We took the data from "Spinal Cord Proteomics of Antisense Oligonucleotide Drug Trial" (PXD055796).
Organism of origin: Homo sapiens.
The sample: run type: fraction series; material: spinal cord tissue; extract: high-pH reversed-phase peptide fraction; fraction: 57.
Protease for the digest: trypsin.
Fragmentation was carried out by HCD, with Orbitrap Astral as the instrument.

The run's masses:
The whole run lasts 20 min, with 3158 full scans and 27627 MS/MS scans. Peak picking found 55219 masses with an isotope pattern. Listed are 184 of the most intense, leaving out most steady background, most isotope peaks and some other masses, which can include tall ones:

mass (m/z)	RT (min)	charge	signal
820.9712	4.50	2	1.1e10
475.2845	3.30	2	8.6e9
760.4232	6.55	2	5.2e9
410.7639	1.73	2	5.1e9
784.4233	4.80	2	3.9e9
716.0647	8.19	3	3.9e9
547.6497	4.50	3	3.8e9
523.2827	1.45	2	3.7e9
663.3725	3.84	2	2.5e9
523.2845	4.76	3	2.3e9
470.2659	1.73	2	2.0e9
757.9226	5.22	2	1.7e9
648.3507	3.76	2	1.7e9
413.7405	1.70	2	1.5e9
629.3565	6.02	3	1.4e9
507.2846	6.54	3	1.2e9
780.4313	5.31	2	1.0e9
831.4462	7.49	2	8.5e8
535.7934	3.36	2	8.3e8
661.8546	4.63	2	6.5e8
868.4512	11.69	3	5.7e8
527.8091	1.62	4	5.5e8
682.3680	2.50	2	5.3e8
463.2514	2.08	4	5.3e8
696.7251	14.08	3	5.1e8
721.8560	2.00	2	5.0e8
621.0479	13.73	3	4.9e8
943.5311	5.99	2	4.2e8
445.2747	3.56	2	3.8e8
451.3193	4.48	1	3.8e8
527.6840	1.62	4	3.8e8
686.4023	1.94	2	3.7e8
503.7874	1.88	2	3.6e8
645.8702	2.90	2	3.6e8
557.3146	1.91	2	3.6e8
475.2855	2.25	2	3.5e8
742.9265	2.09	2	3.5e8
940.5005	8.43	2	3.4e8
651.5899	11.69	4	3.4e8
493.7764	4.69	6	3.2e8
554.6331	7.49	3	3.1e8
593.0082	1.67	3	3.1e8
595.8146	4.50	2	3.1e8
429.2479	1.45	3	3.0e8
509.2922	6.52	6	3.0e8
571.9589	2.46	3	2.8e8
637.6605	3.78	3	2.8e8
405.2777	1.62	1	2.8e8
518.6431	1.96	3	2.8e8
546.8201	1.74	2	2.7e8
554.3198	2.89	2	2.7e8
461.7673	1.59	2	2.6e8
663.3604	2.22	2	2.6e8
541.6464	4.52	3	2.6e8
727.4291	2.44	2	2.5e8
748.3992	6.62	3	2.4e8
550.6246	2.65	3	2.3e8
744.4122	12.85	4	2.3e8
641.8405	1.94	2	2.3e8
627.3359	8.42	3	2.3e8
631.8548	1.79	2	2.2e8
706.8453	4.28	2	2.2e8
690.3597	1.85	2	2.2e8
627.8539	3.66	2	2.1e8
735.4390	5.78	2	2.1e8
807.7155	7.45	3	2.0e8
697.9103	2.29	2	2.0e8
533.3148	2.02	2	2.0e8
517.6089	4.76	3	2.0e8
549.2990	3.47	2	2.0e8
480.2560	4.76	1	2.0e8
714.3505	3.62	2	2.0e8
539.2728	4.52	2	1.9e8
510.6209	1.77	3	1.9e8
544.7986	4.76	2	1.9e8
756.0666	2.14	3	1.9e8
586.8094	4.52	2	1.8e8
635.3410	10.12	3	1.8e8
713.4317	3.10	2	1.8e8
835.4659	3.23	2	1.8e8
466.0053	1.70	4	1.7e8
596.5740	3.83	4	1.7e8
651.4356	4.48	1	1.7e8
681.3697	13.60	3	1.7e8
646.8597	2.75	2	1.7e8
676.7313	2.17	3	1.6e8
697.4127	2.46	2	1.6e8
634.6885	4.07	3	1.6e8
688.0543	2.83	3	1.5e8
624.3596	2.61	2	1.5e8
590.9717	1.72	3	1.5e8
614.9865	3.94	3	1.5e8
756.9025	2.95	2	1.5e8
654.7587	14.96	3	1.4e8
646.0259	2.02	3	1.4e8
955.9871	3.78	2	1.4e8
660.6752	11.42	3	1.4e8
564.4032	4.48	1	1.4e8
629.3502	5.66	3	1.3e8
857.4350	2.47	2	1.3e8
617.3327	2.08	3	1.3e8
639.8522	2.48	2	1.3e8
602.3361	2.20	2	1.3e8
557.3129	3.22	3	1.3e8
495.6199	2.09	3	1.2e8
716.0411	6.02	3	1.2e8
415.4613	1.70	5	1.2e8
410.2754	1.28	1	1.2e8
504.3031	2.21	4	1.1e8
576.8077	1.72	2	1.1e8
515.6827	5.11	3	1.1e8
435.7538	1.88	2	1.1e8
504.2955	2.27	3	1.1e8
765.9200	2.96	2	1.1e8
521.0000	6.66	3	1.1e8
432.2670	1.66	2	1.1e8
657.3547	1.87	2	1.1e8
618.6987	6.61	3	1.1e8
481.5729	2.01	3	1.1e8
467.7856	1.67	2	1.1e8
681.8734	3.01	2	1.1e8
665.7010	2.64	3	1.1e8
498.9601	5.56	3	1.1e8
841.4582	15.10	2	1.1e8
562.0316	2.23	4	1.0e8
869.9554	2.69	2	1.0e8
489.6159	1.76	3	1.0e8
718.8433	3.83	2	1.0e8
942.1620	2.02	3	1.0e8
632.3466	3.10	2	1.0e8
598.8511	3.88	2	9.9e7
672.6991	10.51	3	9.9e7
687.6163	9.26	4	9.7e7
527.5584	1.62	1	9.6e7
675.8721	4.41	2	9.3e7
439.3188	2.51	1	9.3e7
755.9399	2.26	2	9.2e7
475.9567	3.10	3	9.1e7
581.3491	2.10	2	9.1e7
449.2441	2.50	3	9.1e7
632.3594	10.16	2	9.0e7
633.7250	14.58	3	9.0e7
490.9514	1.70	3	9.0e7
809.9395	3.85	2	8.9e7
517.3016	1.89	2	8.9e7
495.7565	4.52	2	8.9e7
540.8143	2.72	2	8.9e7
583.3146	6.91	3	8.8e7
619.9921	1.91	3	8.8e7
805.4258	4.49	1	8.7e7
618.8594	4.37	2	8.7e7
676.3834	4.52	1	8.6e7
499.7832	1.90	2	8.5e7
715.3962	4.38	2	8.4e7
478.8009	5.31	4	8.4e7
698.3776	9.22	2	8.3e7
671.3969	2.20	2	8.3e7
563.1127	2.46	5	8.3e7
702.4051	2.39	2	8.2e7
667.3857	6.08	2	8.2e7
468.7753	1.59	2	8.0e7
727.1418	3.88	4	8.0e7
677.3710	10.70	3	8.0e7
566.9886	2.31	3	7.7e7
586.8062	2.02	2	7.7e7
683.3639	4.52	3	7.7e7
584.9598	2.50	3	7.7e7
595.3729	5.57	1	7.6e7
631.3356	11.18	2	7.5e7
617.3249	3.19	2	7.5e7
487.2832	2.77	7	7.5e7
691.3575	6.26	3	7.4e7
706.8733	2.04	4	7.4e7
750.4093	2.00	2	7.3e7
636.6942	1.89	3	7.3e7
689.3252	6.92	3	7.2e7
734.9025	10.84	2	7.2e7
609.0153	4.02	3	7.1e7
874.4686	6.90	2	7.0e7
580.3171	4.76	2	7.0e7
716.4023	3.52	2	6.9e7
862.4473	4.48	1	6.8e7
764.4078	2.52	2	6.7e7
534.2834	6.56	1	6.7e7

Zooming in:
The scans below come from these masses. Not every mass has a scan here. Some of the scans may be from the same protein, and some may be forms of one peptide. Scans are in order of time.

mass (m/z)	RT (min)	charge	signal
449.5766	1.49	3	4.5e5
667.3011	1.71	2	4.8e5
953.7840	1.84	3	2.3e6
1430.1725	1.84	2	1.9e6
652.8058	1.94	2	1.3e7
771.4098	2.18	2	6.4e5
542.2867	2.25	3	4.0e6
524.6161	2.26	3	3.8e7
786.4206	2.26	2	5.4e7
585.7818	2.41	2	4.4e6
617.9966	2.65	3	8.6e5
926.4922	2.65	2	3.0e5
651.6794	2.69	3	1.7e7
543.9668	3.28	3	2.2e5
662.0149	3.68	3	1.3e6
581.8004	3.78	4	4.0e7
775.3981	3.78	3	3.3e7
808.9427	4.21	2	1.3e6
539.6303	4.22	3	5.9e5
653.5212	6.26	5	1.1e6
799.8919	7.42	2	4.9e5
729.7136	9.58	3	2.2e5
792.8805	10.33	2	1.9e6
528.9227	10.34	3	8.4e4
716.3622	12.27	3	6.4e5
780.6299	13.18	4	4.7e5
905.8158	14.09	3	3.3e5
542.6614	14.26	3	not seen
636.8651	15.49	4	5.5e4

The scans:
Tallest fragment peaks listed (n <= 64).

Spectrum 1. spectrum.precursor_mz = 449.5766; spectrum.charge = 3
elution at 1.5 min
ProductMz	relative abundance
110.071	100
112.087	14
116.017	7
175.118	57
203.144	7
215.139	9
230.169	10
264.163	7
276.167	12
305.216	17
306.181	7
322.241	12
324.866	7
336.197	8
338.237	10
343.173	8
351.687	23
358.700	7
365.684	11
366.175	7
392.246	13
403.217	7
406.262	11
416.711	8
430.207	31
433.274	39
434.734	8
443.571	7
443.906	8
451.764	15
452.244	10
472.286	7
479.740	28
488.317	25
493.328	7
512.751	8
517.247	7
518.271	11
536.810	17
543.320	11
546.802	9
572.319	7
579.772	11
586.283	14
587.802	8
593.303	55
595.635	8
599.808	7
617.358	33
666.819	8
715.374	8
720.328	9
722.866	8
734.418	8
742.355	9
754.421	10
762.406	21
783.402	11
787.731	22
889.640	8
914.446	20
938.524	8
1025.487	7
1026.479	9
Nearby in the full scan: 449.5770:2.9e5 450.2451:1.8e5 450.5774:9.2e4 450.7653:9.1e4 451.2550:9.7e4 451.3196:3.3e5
Likeliest peptide: (tmtpro)-QC(cam)HEVLTR - 99%
Source protein: Abscission/NoCut checkpoint regulator (ZFYVE19, Q96K21)
Interpreted peaks: 110.07 -> Imm-H, 112.09 -> Imm-R-NH3, 175.12 -> y1, 215.14 -> int. LT, 276.17 -> y2, 305.22 -> whole tag, 365.68 -> b3++, 366.18 -> int. HEV, 430.21 -> b4++, 433.27 -> b1, 443.57 -> precursor-H2O+++, 443.91 -> precursor-NH3+++, 479.74 -> b5++, 488.32 -> y4, 593.30 -> b2, 617.36 -> y5, 754.42 -> y6, 914.45 -> y7

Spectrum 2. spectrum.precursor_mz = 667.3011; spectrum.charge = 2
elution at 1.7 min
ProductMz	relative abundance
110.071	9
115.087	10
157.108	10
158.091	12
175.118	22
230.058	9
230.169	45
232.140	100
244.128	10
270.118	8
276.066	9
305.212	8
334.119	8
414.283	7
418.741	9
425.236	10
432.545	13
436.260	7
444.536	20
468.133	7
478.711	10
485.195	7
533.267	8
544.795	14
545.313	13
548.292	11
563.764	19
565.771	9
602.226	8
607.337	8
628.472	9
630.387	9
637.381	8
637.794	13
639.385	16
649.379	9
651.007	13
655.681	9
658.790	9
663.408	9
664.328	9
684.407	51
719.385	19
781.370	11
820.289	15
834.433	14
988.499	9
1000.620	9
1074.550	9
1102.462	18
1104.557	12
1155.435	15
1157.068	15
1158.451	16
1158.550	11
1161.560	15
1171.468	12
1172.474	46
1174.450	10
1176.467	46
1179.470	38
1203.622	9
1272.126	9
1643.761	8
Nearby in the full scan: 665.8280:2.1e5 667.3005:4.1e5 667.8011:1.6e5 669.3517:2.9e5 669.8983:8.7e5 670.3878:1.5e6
Likeliest peptide: (tmtpro)-NTFC(cam)C(cam)DGR - 90%
Source protein: Palmitoyltransferase ZDHHC9 (ZDHHC9, Q9Y397)
Interpreted peaks: 157.11 -> y1-H2O, 158.09 -> y1-NH3, 175.12 -> y1, 232.14 -> y2, 305.21 -> whole tag, 334.12 -> y5++, 639.39 -> a3, 658.79 -> precursor-NH3++, 1102.46 -> b6

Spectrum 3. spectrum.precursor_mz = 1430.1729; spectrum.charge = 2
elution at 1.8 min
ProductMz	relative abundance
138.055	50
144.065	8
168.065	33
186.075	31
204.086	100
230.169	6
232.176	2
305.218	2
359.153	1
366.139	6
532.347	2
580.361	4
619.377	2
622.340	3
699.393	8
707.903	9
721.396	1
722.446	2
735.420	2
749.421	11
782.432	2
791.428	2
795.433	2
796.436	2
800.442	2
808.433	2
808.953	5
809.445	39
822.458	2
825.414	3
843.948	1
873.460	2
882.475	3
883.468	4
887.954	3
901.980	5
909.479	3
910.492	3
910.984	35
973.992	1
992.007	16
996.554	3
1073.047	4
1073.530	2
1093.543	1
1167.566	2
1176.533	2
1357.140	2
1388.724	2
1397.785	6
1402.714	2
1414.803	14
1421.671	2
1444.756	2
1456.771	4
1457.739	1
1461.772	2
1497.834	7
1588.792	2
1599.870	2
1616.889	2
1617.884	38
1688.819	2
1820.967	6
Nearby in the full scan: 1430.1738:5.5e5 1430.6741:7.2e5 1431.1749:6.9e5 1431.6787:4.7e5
Likeliest peptide: (tmtpro)-NISSEEK(tmtpro) carrying about 1445 Da of N-glycan of unsettled composition - 90%
Source protein: Neural cell adhesion molecule 1 (NCAM1, P13591)
Interpreted peaks: 138.06 -> HexNAc fragment oxonium, 144.07 -> HexNAc fragment oxonium, 168.07 -> HexNAc-2H2O oxonium, 186.08 -> HexNAc-H2O oxonium, 204.09 -> HexNAc oxonium, 366.14 -> HexHexNAc oxonium, 532.35 -> b2, 580.36 -> y2, 619.38 -> b3, 707.90 -> Y0++, 796.44 -> y4, 809.45 -> Y1++, 882.48 -> Y1+Fuc++, 883.47 -> y5, 910.98 -> Y2++, 992.01 -> Y3++, 996.55 -> y6, 1073.05 -> Y4++, 1414.80 -> Y0, 1617.88 -> Y1, 1820.97 -> Y2

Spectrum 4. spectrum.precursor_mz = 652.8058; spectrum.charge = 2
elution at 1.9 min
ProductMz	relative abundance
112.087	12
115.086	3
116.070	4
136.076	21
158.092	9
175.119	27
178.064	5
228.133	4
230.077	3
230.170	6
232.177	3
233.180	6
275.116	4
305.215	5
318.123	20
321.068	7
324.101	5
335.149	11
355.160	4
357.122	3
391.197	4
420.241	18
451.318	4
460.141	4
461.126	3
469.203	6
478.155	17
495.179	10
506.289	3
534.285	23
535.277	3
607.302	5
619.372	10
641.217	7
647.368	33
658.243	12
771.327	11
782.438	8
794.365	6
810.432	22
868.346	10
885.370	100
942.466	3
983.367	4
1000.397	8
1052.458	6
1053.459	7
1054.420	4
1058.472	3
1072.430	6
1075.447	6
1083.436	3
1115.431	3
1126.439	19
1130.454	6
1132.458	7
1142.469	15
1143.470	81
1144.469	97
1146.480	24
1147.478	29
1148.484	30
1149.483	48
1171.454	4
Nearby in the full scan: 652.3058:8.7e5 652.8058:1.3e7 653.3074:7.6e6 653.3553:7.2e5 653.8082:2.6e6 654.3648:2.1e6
Likeliest peptide: (tmtpro)-DNLYC(cam)C(cam)R - 99%
Source protein: S-adenosylhomocysteine hydrolase-like protein 1 (AHCYL1, O43865) (or a close relative)
Interpreted peaks: 112.09 -> Imm-R-NH3, 136.08 -> Imm-Y, 158.09 -> y1-NH3, 175.12 -> y1, 228.13 -> int. NL, 305.22 -> whole tag, 318.12 -> y2-NH3, 321.07 -> int. C(cam)C(cam), 324.10 -> int. YC(cam), 335.15 -> y2, 391.20 -> int. NLY, 420.24 -> b1, 478.16 -> y3-NH3, 495.18 -> y3, 506.29 -> a2, 534.29 -> b2, 619.37 -> a3, 641.22 -> y4-NH3, 647.37 -> b3, 658.24 -> y4, 771.33 -> y5, 782.44 -> a4, 810.43 -> b4, 868.35 -> y6-NH3, 885.37 -> y6

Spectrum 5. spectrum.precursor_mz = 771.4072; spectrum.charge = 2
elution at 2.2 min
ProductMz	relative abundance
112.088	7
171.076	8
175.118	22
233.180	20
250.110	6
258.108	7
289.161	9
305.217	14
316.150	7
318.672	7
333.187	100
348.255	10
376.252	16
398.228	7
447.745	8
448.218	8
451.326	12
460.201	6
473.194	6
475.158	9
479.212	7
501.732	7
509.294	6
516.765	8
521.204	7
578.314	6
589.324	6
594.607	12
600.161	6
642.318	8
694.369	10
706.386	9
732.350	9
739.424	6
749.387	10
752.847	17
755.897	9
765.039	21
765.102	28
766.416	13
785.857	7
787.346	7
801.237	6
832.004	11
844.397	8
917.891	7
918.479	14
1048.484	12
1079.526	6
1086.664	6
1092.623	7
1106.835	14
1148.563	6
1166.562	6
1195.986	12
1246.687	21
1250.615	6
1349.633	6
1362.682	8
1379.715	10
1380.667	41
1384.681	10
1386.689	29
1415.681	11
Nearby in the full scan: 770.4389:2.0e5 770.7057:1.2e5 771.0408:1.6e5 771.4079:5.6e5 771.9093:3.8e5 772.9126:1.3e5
Likeliest peptide: (tmtpro)-ASGSSVTSLDGTR - 99%
Source protein: Protein NDRG1 (NDRG1, Q92597)
Interpreted peaks: 112.09 -> Imm-R-NH3, 175.12 -> y1, 316.15 -> y6-NH3++, 333.19 -> y3, 348.26 -> a1, 376.25 -> b1, 448.22 -> y4, 589.32 -> b4-H2O, 694.37 -> b5, 732.35 -> y7-NH3, 749.39 -> y7, 1079.53 -> y11, 1148.56 -> y12-H2O, 1166.56 -> y12

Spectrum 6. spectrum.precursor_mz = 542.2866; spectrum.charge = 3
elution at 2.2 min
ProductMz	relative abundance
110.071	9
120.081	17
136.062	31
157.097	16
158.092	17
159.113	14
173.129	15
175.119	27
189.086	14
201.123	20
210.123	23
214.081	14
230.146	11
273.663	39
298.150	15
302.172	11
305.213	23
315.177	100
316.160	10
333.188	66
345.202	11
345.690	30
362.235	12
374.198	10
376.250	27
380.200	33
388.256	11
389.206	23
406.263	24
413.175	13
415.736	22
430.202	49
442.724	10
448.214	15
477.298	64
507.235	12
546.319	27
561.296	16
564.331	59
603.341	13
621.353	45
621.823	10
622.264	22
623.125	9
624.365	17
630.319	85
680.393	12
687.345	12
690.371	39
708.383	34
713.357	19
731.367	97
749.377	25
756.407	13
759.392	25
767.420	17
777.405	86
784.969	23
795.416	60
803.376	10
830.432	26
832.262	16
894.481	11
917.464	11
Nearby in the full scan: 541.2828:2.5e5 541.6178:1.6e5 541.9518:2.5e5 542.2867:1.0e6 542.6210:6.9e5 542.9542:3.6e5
Likeliest peptide: no peptide assigned

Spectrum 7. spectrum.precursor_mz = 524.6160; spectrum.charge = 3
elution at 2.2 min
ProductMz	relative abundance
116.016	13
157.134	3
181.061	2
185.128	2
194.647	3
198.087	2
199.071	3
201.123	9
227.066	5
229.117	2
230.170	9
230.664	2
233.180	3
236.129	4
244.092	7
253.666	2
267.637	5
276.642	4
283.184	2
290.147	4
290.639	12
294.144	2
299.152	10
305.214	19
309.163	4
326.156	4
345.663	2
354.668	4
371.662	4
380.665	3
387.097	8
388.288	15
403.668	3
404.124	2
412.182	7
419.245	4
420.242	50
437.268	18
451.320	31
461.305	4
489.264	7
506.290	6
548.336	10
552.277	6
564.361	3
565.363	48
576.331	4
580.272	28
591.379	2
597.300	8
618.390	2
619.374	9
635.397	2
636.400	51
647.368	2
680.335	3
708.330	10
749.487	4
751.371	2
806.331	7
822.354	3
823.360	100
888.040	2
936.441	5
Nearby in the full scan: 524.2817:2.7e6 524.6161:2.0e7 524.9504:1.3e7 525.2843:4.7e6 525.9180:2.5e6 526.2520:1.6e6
Likeliest peptide: (tmtpro)-DC(cam)QDIANK(tmtpro) - 99%
Source protein: Fibrinogen gamma chain (FGG, P02679)
Interpreted peaks: 157.13 -> int. IA-CO, 185.13 -> int. IA, 201.12 -> int. DI-CO, 229.12 -> int. DI, 244.09 -> int. QD, 283.18 -> y2++, 305.21 -> whole tag, 404.12 -> int. C(cam)QD, 420.24 -> b1, 451.32 -> y1, 548.34 -> y2-NH3, 552.28 -> a2, 565.36 -> y2, 580.27 -> b2, 618.39 -> y3-H2O, 619.37 -> y3-NH3, 636.40 -> y3, 680.34 -> a3, 708.33 -> b3, 749.49 -> y4, 806.33 -> b4-NH3, 823.36 -> b4, 936.44 -> b5

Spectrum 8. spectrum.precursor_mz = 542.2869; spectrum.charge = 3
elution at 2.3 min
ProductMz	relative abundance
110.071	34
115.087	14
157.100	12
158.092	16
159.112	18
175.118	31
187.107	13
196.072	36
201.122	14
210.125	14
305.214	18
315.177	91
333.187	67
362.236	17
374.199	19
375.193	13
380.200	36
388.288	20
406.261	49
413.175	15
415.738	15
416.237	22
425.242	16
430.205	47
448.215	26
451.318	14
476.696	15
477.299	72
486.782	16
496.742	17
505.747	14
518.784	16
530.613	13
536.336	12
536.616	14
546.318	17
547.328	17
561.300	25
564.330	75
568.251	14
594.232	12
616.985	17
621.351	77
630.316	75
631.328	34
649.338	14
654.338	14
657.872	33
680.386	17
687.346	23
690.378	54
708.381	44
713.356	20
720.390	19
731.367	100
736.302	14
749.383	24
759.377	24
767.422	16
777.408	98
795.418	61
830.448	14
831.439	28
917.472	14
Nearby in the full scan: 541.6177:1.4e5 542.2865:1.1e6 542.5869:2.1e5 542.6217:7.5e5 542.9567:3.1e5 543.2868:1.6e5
Likeliest peptide: not identified

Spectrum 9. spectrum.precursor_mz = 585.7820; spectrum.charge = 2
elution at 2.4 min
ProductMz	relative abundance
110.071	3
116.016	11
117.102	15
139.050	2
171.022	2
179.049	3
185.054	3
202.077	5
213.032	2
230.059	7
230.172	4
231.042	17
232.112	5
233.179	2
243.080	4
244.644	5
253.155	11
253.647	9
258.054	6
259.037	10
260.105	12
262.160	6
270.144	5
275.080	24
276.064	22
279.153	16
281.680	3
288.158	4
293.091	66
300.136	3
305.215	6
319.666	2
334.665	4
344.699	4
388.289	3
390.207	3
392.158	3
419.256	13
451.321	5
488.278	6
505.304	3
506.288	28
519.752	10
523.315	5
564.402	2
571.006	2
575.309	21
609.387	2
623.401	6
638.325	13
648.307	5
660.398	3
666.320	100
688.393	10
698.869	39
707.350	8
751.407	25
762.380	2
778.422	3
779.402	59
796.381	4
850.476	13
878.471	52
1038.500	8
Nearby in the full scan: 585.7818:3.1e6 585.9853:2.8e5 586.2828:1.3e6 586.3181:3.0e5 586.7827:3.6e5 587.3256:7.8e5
Likeliest peptide: (tmtpro)-NSC(cam)IVC(cam)N - 99%
Source protein: S-adenosylhomocysteine hydrolase-like protein 1 (AHCYL1, O43865) (or a close relative)
Interpreted peaks: 232.11 -> int. VC(cam)-CO, 260.11 -> int. VC(cam), 275.08 -> y2-H2O, 276.06 -> y2-NH3, 293.09 -> y2, 305.22 -> whole tag, 392.16 -> y3, 419.26 -> b1, 488.28 -> b2-H2O, 506.29 -> b2, 638.33 -> a3, 648.31 -> b3-H2O, 666.32 -> b3, 751.41 -> a4, 762.38 -> b4-NH3, 779.40 -> b4, 850.48 -> a5, 878.47 -> b5, 1038.50 -> b6

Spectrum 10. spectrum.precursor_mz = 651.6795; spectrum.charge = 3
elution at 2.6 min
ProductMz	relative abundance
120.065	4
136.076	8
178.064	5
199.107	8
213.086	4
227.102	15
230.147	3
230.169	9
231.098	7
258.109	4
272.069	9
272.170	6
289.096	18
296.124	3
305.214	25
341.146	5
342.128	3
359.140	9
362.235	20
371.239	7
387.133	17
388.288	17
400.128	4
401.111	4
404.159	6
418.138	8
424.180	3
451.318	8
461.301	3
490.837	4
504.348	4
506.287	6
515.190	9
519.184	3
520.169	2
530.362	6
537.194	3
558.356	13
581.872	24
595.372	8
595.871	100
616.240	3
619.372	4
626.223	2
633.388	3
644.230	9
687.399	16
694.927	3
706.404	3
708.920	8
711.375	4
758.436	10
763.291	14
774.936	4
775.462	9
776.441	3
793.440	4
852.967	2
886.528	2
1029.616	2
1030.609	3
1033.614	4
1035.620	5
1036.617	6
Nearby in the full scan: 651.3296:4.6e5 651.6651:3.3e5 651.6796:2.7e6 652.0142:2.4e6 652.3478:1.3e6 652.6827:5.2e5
Likeliest peptide: (tmtpro)-GPVEAK(tmtpro)PEC(cam)QET - 99%
Source protein: Neural cell adhesion molecule 1 (NCAM1, P13591)
Interpreted peaks: 120.07 -> y1, 231.10 -> y2-H2O, 305.21 -> whole tag, 362.24 -> b1, 387.13 -> int. PEC(cam), 400.13 -> int. EC(cam)Q-H2O, 418.14 -> int. EC(cam)Q, 515.19 -> int. PEC(cam)Q, 519.18 -> y4-H2O, 520.17 -> y4-NH3, 530.36 -> a3, 537.19 -> y4, 558.36 -> b3, 595.87 -> b6++, 633.39 -> int. EAK(tmtpro), 644.23 -> int. PEC(cam)QE, 687.40 -> b4, 708.92 -> b8++, 758.44 -> b5, 763.29 -> y6, 852.97 -> b10++

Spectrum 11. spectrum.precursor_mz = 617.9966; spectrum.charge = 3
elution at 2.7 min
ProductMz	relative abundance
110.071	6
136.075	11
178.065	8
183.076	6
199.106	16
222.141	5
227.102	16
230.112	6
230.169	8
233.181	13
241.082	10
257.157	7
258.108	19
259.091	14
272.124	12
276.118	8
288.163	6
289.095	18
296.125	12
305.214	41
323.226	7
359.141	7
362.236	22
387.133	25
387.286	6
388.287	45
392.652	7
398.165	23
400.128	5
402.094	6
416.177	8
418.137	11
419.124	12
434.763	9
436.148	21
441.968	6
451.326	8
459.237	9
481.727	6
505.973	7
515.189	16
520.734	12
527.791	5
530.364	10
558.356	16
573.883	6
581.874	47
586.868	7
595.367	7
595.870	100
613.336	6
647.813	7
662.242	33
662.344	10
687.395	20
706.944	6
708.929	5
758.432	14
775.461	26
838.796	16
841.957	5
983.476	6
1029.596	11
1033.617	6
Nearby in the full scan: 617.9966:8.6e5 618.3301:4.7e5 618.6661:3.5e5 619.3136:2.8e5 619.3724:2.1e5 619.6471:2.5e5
Relative to scan 10, the neutral mass is about 101.05 Da lighter. The peaks in common include that scan's b1, b3, b4, b5 and b6++. Shifted by that mass: scan 10's y4 to 436.15 (y3 here), y6 to 662.24 (y5 here).
Likeliest peptide: (tmtpro)-GPVEAK(tmtpro)PEC(cam)QE - 99%
Source protein: Neural cell adhesion molecule 1 (NCAM1, P13591)
Interpreted peaks: 258.11 -> y2-H2O, 259.09 -> y2-NH3, 276.12 -> y2, 305.21 -> whole tag, 362.24 -> b1, 387.13 -> int. PEC(cam), 418.14 -> y3-H2O, 419.12 -> y3-NH3, 436.15 -> y3, 515.19 -> int. PEC(cam)Q, 530.36 -> a3, 558.36 -> b3, 586.87 -> b6-H2O++, 595.87 -> b6++, 647.81 -> y8++, 662.24 -> y5, 687.40 -> b4, 758.43 -> b5

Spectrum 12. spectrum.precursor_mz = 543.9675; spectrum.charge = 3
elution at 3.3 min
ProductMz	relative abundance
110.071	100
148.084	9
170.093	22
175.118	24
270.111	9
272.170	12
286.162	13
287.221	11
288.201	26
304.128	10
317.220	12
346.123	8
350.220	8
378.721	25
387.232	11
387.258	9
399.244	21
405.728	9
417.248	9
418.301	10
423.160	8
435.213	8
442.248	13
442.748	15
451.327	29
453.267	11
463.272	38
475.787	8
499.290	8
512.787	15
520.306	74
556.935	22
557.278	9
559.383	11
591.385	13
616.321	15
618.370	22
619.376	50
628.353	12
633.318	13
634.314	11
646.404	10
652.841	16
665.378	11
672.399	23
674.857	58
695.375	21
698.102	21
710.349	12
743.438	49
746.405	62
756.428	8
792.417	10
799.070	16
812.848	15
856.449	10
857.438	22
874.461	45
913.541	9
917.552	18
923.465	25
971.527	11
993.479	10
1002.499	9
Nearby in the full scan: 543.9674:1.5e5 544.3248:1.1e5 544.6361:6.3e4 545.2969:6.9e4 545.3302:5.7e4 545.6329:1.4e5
Likeliest peptide: (tmtpro)-GSAVHQLSEELR - 99%
Source protein: Epiplakin (EPPK1, P58107)
Interpreted peaks: 110.07 -> Imm-H, 175.12 -> y1, 288.20 -> y2, 346.12 -> int. SEE, 378.72 -> b5++, 417.25 -> y3, 442.75 -> b6++, 499.29 -> b7++, 520.31 -> b3, 619.38 -> b4, 633.32 -> y5, 746.41 -> y6, 756.43 -> b5, 856.45 -> y7-H2O, 857.44 -> y7-NH3, 874.46 -> y7

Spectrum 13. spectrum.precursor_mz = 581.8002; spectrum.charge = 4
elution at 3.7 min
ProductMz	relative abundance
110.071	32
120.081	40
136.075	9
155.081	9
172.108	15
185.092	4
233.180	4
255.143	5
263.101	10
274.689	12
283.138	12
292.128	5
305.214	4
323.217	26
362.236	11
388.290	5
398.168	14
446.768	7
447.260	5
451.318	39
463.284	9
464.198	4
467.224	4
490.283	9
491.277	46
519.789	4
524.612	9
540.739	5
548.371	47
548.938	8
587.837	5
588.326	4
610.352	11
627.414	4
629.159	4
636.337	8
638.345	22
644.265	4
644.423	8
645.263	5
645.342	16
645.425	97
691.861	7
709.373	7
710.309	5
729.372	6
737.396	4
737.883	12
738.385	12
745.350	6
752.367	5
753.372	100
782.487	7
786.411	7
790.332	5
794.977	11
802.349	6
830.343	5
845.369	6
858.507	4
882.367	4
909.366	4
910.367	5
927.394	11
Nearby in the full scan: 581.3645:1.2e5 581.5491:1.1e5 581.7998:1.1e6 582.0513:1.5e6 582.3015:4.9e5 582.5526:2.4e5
Likeliest peptide: (tmtpro)-GEFDPGQDTYQHPPK(tmtpro) - 99%
Source protein: Aconitate hydratase, mitochondrial (ACO2, Q99798)
Interpreted peaks: 110.07 -> Imm-H, 120.08 -> Imm-F, 136.08 -> Imm-Y, 155.08 -> int. PG, 263.10 -> int. FD, 274.69 -> y2++, 283.14 -> int. PGQ, 292.13 -> int. YQ, 305.21 -> whole tag, 323.22 -> y3++, 362.24 -> b1, 398.17 -> int. DPGQ, 447.26 -> y5-NH3++, 451.32 -> y1, 463.28 -> a2, 491.28 -> b2, 524.61 -> y11+++, 548.37 -> y2, 587.84 -> y7++, 610.35 -> a3, 627.41 -> y3-H2O, 636.34 -> y8-H2O++, 638.35 -> b3, 645.34 -> y8++, 645.43 -> y3, 709.37 -> y9++, 729.37 -> y10-NH3++, 737.88 -> y10++, 738.39 -> y10++ M+1, 753.37 -> b4, 782.49 -> y4, 786.41 -> y11++

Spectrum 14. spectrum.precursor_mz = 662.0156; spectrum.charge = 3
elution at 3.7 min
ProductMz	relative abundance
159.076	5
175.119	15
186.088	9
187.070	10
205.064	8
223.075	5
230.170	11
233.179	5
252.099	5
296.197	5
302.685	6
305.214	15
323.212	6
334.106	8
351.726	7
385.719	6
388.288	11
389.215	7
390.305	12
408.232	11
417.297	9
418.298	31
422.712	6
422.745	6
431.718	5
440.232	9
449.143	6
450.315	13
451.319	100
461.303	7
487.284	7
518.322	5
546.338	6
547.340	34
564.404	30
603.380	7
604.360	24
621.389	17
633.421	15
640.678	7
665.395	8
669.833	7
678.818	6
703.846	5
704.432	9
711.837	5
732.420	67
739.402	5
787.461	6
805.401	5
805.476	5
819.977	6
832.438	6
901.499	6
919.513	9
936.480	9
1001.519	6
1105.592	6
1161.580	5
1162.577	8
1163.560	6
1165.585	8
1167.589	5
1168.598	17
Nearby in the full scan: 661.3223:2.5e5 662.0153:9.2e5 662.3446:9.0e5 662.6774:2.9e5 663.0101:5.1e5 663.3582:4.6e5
Likeliest peptide: (tmtpro)-LEGQM(ox)GEDGNS(-h2o)IK(tmtpro) - 85%
Source protein: Neural cell adhesion molecule 1 (NCAM1, P13591)
Interpreted peaks: 159.08 -> int. EG-CO, 186.09 -> int. GQ, 187.07 -> int. EG, 205.06 -> int. M(ox)G, 305.21 -> whole tag, 334.11 -> int. M(ox)GE, 390.31 -> a1, 418.30 -> b1, 451.32 -> y1, 547.34 -> b2, 564.40 -> y2, 604.36 -> b3, 633.42 -> y3, 640.68 -> precursor-CH4SO+++, 732.42 -> b4, 787.46 -> y5-NH3, 901.50 -> y6-H2O, 919.51 -> y6, 936.48 -> b6, 1001.52 -> b7-CH4SO, 1105.59 -> y8

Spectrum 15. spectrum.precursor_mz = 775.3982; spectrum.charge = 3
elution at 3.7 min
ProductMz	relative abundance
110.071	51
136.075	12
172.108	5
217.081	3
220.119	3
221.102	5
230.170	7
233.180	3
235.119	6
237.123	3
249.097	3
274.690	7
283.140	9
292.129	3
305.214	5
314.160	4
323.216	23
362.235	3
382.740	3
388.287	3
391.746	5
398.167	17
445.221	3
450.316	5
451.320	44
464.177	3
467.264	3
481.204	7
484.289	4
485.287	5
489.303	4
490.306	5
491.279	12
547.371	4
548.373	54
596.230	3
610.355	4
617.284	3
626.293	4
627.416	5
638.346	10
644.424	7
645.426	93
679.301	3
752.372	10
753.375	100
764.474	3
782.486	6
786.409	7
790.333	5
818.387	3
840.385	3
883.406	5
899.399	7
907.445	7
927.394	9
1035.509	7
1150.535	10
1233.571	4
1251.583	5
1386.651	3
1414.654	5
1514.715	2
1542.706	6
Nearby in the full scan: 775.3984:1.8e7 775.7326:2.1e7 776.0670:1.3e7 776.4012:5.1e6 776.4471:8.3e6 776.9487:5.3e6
The same neutral mass as scan 13, in a different charge state and at about the same time. The peaks in common include scan 13's b4, y1, y2, y2++, y3, y3++, y4 and y11++.
Likeliest peptide: (tmtpro)-GEFDPGQDTYQHPPK(tmtpro) - 99%
Source protein: Aconitate hydratase, mitochondrial (ACO2, Q99798)
Interpreted peaks: 110.07 -> Imm-H, 136.08 -> Imm-Y, 217.08 -> int. DT, 235.12 -> int. HP, 274.69 -> y2++, 283.14 -> int. PGQ, 292.13 -> int. YQ, 305.21 -> whole tag, 323.22 -> y3++, 362.24 -> b1, 391.75 -> y4++, 398.17 -> int. DPGQ, 451.32 -> y1, 491.28 -> b2, 548.37 -> y2, 610.36 -> a3, 627.42 -> y3-H2O, 638.35 -> b3, 645.43 -> y3, 753.38 -> b4, 764.47 -> y4-H2O, 782.49 -> y4, 786.41 -> y11++, 840.39 -> b12++, 907.45 -> b6, 1035.51 -> b7, 1150.54 -> b8, 1233.57 -> b9-H2O, 1251.58 -> b9, 1386.65 -> a10, 1414.65 -> b10, 1514.72 -> a11, 1542.71 -> b11

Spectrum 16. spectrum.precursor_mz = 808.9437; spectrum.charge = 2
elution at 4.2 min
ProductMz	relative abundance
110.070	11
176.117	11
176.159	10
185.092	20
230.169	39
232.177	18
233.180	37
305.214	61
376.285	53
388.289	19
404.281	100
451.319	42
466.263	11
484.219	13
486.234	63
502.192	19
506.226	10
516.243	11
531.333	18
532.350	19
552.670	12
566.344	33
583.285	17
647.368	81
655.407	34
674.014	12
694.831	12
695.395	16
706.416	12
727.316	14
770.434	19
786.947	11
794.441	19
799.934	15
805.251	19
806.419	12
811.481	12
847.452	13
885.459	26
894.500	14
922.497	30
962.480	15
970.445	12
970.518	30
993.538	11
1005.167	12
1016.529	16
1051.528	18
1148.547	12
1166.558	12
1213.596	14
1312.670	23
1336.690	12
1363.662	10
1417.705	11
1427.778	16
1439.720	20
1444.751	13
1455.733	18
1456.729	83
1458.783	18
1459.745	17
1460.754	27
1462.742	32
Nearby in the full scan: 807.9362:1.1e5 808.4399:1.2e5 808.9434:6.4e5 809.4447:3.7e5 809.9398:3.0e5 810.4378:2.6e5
Likeliest peptide: (tmtpro)-VQDFQEDK(tmtpro) - 99%
Source protein: Phytanoyl-CoA dioxygenase, peroxisomal (PHYH, O14832)
Interpreted peaks: 305.21 -> whole tag, 376.29 -> a1, 404.28 -> b1, 451.32 -> y1, 532.35 -> b2, 566.34 -> y2, 647.37 -> b3, 695.40 -> y3, 794.44 -> b4, 799.93 -> precursor-H2O++, 806.42 -> y4-NH3, 894.50 -> a5, 922.50 -> b5, 970.52 -> y5, 1051.53 -> b6, 1148.55 -> b7-H2O, 1166.56 -> b7, 1213.60 -> y7

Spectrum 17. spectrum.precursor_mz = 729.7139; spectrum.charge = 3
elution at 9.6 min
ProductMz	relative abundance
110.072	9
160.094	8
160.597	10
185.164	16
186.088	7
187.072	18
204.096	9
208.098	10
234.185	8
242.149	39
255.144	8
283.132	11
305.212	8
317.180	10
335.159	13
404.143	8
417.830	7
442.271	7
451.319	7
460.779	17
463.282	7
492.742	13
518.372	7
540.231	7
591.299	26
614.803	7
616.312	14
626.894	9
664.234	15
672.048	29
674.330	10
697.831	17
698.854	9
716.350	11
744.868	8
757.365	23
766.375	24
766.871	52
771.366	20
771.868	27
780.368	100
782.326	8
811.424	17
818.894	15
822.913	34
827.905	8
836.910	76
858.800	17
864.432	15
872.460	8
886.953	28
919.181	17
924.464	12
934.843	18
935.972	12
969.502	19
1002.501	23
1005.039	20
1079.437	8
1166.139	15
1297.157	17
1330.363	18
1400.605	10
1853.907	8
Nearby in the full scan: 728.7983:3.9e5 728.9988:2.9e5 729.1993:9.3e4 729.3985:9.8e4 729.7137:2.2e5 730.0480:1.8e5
Likeliest peptide: (tmtpro)-GTWESHPETTELVVLQG - 85%
Source protein: Guanine nucleotide-binding protein-like 1 (GNL1, P36915)
Interpreted peaks: 110.07 -> Imm-H, 186.09 -> y2-H2O, 187.07 -> y2-NH3, 204.10 -> y2, 305.21 -> whole tag, 317.18 -> y3, 463.28 -> b2, 492.74 -> b6-H2O++, 614.80 -> b8++, 771.37 -> b11-H2O++, 771.87 -> b11-H2O++ M+1, 780.37 -> b11++, 827.91 -> b12-H2O++, 836.91 -> b12++, 935.97 -> b14++, 1002.50 -> b6

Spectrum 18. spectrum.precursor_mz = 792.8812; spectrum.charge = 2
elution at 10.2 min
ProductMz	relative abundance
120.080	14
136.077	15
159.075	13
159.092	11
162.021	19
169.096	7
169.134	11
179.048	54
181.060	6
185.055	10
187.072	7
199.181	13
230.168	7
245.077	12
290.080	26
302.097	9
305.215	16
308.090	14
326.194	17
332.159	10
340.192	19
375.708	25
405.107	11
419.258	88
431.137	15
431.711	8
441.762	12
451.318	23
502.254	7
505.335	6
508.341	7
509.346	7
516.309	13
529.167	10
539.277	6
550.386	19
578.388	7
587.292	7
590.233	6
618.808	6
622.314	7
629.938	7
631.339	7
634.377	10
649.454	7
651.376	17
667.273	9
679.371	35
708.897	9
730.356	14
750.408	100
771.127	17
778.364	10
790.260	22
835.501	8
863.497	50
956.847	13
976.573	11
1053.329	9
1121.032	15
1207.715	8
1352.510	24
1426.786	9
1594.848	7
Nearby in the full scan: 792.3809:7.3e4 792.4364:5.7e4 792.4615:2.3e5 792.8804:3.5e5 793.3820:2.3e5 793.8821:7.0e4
Likeliest peptide: (tmtpro)-NPYALLGEDEC(cam) - 99%
Source protein: Guanine nucleotide-binding protein-like 1 (GNL1, P36915)
Interpreted peaks: 136.08 -> Imm-Y, 159.08 -> int. GE-CO, 179.05 -> y1, 187.07 -> int. GE, 245.08 -> int. ED, 290.08 -> y2-H2O, 302.10 -> int. GED, 305.22 -> whole tag, 308.09 -> y2, 332.16 -> int. PYA, 405.11 -> y3-H2O, 419.26 -> b1, 431.14 -> int. GEDE, 516.31 -> b2, 651.38 -> a3, 679.37 -> b3, 750.41 -> b4, 835.50 -> a5, 863.50 -> b5, 976.57 -> b6

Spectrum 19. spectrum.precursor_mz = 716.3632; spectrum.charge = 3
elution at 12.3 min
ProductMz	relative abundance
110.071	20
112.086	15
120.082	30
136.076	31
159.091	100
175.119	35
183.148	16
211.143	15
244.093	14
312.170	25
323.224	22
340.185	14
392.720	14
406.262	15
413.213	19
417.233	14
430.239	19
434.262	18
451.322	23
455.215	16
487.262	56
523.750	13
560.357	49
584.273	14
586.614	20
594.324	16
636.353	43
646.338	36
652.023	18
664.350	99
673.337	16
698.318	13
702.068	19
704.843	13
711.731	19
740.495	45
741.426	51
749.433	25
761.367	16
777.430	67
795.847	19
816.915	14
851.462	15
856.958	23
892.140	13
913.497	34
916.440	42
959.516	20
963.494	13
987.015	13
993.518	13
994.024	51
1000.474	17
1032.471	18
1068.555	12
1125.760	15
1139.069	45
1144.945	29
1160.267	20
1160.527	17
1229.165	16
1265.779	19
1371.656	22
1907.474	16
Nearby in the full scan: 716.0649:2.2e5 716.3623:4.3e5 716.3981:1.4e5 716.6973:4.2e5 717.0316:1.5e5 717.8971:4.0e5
Likeliest peptide: (tmtpro)-EETLPLEDGWWGPGTR - 99%
Source protein: Epoxide hydrolase 1 (EPHX1, P07099)
Interpreted peaks: 112.09 -> Imm-R-NH3, 159.09 -> Imm-W, 175.12 -> y1, 340.19 -> int. PLE, 406.26 -> a1, 413.21 -> y4-NH3, 430.24 -> y4, 434.26 -> b1, 455.22 -> int. PLED, 487.26 -> y5, 636.35 -> a3, 646.34 -> b3-H2O, 664.35 -> b3, 673.34 -> y6, 698.32 -> int. PLEDGW, 749.43 -> a4, 777.43 -> b4, 916.44 -> y8, 1160.53 -> y10

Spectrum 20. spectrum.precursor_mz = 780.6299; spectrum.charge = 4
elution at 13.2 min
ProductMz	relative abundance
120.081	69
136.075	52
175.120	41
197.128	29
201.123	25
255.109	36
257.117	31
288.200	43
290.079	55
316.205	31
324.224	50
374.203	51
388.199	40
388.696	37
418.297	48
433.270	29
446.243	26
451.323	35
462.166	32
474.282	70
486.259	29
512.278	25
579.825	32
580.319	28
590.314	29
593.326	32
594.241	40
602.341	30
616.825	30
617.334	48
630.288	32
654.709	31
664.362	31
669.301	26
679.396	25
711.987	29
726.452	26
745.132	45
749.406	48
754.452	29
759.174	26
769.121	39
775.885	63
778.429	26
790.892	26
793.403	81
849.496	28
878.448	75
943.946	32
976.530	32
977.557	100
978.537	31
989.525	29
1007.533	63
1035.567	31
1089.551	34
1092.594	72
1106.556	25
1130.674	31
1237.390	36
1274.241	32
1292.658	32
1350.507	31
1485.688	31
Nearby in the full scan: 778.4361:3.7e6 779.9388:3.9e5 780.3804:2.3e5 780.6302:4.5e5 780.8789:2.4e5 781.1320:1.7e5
Likeliest peptide: (tmtpro)-QEGSSLTLTC(cam)EAESSQDLEFQWLR picked at isotope +1 - 90%
Source protein: Cell surface glycoprotein MUC18 (MCAM, P43121)
Interpreted peaks: 120.08 -> Imm-F, 175.12 -> y1, 288.20 -> y2, 433.27 -> b1, 462.17 -> int. TC(cam)EA, 474.28 -> y3, 602.34 -> y4, 749.41 -> y5, 775.89 -> precursor-H2O++++, 793.40 -> b5, 878.45 -> y6, 989.53 -> b7-H2O, 1007.53 -> b7, 1089.55 -> y8-NH3, 1106.56 -> y8

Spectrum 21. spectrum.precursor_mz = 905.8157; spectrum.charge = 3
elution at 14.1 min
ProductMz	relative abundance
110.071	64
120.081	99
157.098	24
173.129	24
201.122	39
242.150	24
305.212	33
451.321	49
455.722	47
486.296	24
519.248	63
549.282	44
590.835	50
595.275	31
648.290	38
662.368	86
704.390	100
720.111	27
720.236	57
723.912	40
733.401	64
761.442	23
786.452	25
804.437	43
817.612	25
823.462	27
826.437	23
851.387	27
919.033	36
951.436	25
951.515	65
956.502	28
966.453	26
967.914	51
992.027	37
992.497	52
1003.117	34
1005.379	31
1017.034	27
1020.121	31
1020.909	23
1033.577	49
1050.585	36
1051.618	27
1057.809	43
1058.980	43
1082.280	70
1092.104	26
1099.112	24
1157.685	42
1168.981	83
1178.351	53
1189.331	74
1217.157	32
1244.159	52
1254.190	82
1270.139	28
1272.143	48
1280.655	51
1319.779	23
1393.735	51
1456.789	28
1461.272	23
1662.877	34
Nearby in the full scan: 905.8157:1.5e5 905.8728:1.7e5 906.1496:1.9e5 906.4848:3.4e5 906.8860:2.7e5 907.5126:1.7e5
Likeliest peptide: (tmtpro)-EDLAAFVEELDK(tmtpro)VESQER - 99%
Source protein: DNA topoisomerase 2-beta (TOP2B, Q02880)
Interpreted peaks: 120.08 -> Imm-F, 305.21 -> whole tag, 519.25 -> y4, 549.28 -> b2, 648.29 -> y5, 662.37 -> b3, 704.39 -> y9++, 733.40 -> b4, 804.44 -> b5, 951.52 -> b6, 956.50 -> y13++, 992.03 -> y14++, 1050.59 -> b7, 1099.11 -> b14++

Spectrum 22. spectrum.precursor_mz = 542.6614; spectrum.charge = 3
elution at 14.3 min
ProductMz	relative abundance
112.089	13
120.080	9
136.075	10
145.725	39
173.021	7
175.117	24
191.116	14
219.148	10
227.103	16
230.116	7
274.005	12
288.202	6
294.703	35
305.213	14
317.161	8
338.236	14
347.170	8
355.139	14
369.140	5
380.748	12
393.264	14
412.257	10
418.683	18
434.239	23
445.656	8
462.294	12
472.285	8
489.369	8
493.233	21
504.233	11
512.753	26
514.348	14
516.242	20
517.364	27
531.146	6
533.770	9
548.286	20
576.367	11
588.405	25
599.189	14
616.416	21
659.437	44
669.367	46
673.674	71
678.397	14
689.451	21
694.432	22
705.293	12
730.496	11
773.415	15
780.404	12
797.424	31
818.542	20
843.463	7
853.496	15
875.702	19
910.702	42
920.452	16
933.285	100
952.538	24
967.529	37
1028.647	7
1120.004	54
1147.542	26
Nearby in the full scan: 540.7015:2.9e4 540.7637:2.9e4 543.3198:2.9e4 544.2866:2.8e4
Likeliest peptide: (tmtpro)-LVAAAVQAFYLR - 99%
Source protein: Protein ecdysoneless homolog (ECD, O95905)
Interpreted peaks: 120.08 -> Imm-F, 136.08 -> Imm-Y, 175.12 -> y1, 288.20 -> y2, 305.21 -> whole tag, 347.17 -> int. QAF, 434.24 -> y3-NH3, 489.37 -> a2, 517.36 -> b2, 588.41 -> b3, 659.44 -> b4, 669.37 -> y5, 780.40 -> y6-NH3, 797.42 -> y6, 967.53 -> y8, 1028.65 -> b8

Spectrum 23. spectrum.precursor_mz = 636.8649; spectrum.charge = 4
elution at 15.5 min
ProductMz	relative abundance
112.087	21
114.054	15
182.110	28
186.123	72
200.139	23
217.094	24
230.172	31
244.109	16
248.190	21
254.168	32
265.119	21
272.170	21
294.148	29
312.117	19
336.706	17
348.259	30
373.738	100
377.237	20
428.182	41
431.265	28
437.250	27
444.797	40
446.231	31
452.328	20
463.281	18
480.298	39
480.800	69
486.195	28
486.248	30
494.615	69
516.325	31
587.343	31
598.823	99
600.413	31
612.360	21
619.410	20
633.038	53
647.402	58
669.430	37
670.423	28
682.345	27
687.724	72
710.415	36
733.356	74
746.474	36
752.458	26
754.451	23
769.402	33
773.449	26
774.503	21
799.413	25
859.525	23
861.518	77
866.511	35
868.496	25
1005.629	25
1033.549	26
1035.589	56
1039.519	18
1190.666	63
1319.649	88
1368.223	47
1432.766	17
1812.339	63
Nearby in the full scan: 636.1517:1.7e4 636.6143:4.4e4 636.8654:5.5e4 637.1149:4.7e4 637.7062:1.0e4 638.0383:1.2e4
Likeliest peptide: (tmtpro)-TQLVNVAIFGPPWM(ox)AFK(tmtpro) picked at isotope +1 - 30%
Source protein: Cell surface glycoprotein MUC18 (MCAM, P43121), if the peptide is right
Interpreted peaks: 598.82 -> y7++, 619.41 -> a3, 647.40 -> b3, 669.43 -> y3, 746.47 -> b4, 752.46 -> y4-CH4SO, 1035.59 -> y6-CH4SO

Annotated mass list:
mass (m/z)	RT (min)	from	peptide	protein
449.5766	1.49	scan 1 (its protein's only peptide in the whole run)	(tmtpro)-QC(cam)HEVLTR	ZFYVE19 (rests on one peptide)
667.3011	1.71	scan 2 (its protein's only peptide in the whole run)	(tmtpro)-NTFC(cam)C(cam)DGR	ZDHHC9 (rests on one peptide)
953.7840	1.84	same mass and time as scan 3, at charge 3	(tmtpro)-NISSEEK(tmtpro), glycosylated (about 1445 Da of glycan, composition uncertain)	NCAM1
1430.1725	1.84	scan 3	(tmtpro)-NISSEEK(tmtpro), glycosylated (about 1445 Da of glycan, composition uncertain)	NCAM1
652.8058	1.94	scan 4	(tmtpro)-DNLYC(cam)C(cam)R	AHCYL1 (or a close relative)
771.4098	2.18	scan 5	(tmtpro)-ASGSSVTSLDGTR	NDRG1
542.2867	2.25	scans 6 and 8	unlabelled	-
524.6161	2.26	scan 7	(tmtpro)-DC(cam)QDIANK(tmtpro)	FGG
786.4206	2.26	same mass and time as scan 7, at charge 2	(tmtpro)-DC(cam)QDIANK(tmtpro)	FGG
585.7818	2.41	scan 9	(tmtpro)-NSC(cam)IVC(cam)N	AHCYL1 (or a close relative)
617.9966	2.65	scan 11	(tmtpro)-GPVEAK(tmtpro)PEC(cam)QE	NCAM1
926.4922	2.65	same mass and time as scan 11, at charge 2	(tmtpro)-GPVEAK(tmtpro)PEC(cam)QE	NCAM1
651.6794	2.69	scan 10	(tmtpro)-GPVEAK(tmtpro)PEC(cam)QET	NCAM1
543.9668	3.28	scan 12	(tmtpro)-GSAVHQLSEELR	EPPK1
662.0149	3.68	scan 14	(tmtpro)-LEGQM(ox)GEDGNS(-h2o)IK(tmtpro)	NCAM1
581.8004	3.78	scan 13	(tmtpro)-GEFDPGQDTYQHPPK(tmtpro)	ACO2
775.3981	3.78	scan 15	(tmtpro)-GEFDPGQDTYQHPPK(tmtpro)	ACO2
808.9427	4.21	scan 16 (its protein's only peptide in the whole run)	(tmtpro)-VQDFQEDK(tmtpro)	PHYH (rests on one peptide)
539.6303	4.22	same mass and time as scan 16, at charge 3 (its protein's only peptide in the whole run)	(tmtpro)-VQDFQEDK(tmtpro)	PHYH (rests on one peptide)
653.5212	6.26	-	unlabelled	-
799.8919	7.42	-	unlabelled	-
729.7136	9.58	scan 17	(tmtpro)-GTWESHPETTELVVLQG	GNL1
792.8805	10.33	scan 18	(tmtpro)-NPYALLGEDEC(cam)	GNL1
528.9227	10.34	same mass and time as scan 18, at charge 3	(tmtpro)-NPYALLGEDEC(cam)	GNL1
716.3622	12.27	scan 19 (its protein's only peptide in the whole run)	(tmtpro)-EETLPLEDGWWGPGTR	EPHX1 (rests on one peptide)
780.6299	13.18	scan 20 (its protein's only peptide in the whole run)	(tmtpro)-QEGSSLTLTC(cam)EAESSQDLEFQWLR picked at isotope +1	MCAM (rests on one peptide)
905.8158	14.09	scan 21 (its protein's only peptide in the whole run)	(tmtpro)-EDLAAFVEELDK(tmtpro)VESQER	TOP2B (rests on one peptide)
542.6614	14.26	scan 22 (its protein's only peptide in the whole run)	(tmtpro)-LVAAAVQAFYLR	ECD (rests on one peptide)
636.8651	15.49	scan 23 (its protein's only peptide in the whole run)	(tmtpro)-TQLVNVAIFGPPWM(ox)AFK(tmtpro) picked at isotope +1 (only a guess)	MCAM, if the peptide is right (rests on one peptide)

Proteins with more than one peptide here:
- Scans 3, 10, 11 and 14: 4 peptides of Neural cell adhesion molecule 1 (NCAM1, P13591). These scans cover residues 347-353, 617-629 and 821-832 of its 858 residues.
- Scans 4 and 9: 2 peptides of S-adenosylhomocysteine hydrolase-like protein 1 (AHCYL1, O43865). These scans cover residues 288-294 and 390-396 of its 530 residues. Each could also come from a close relative.
- Scans 17 and 18: 2 peptides of Guanine nucleotide-binding protein-like 1 (GNL1, P36915). These scans cover residues 528-544 and 597-607 of its 607 residues.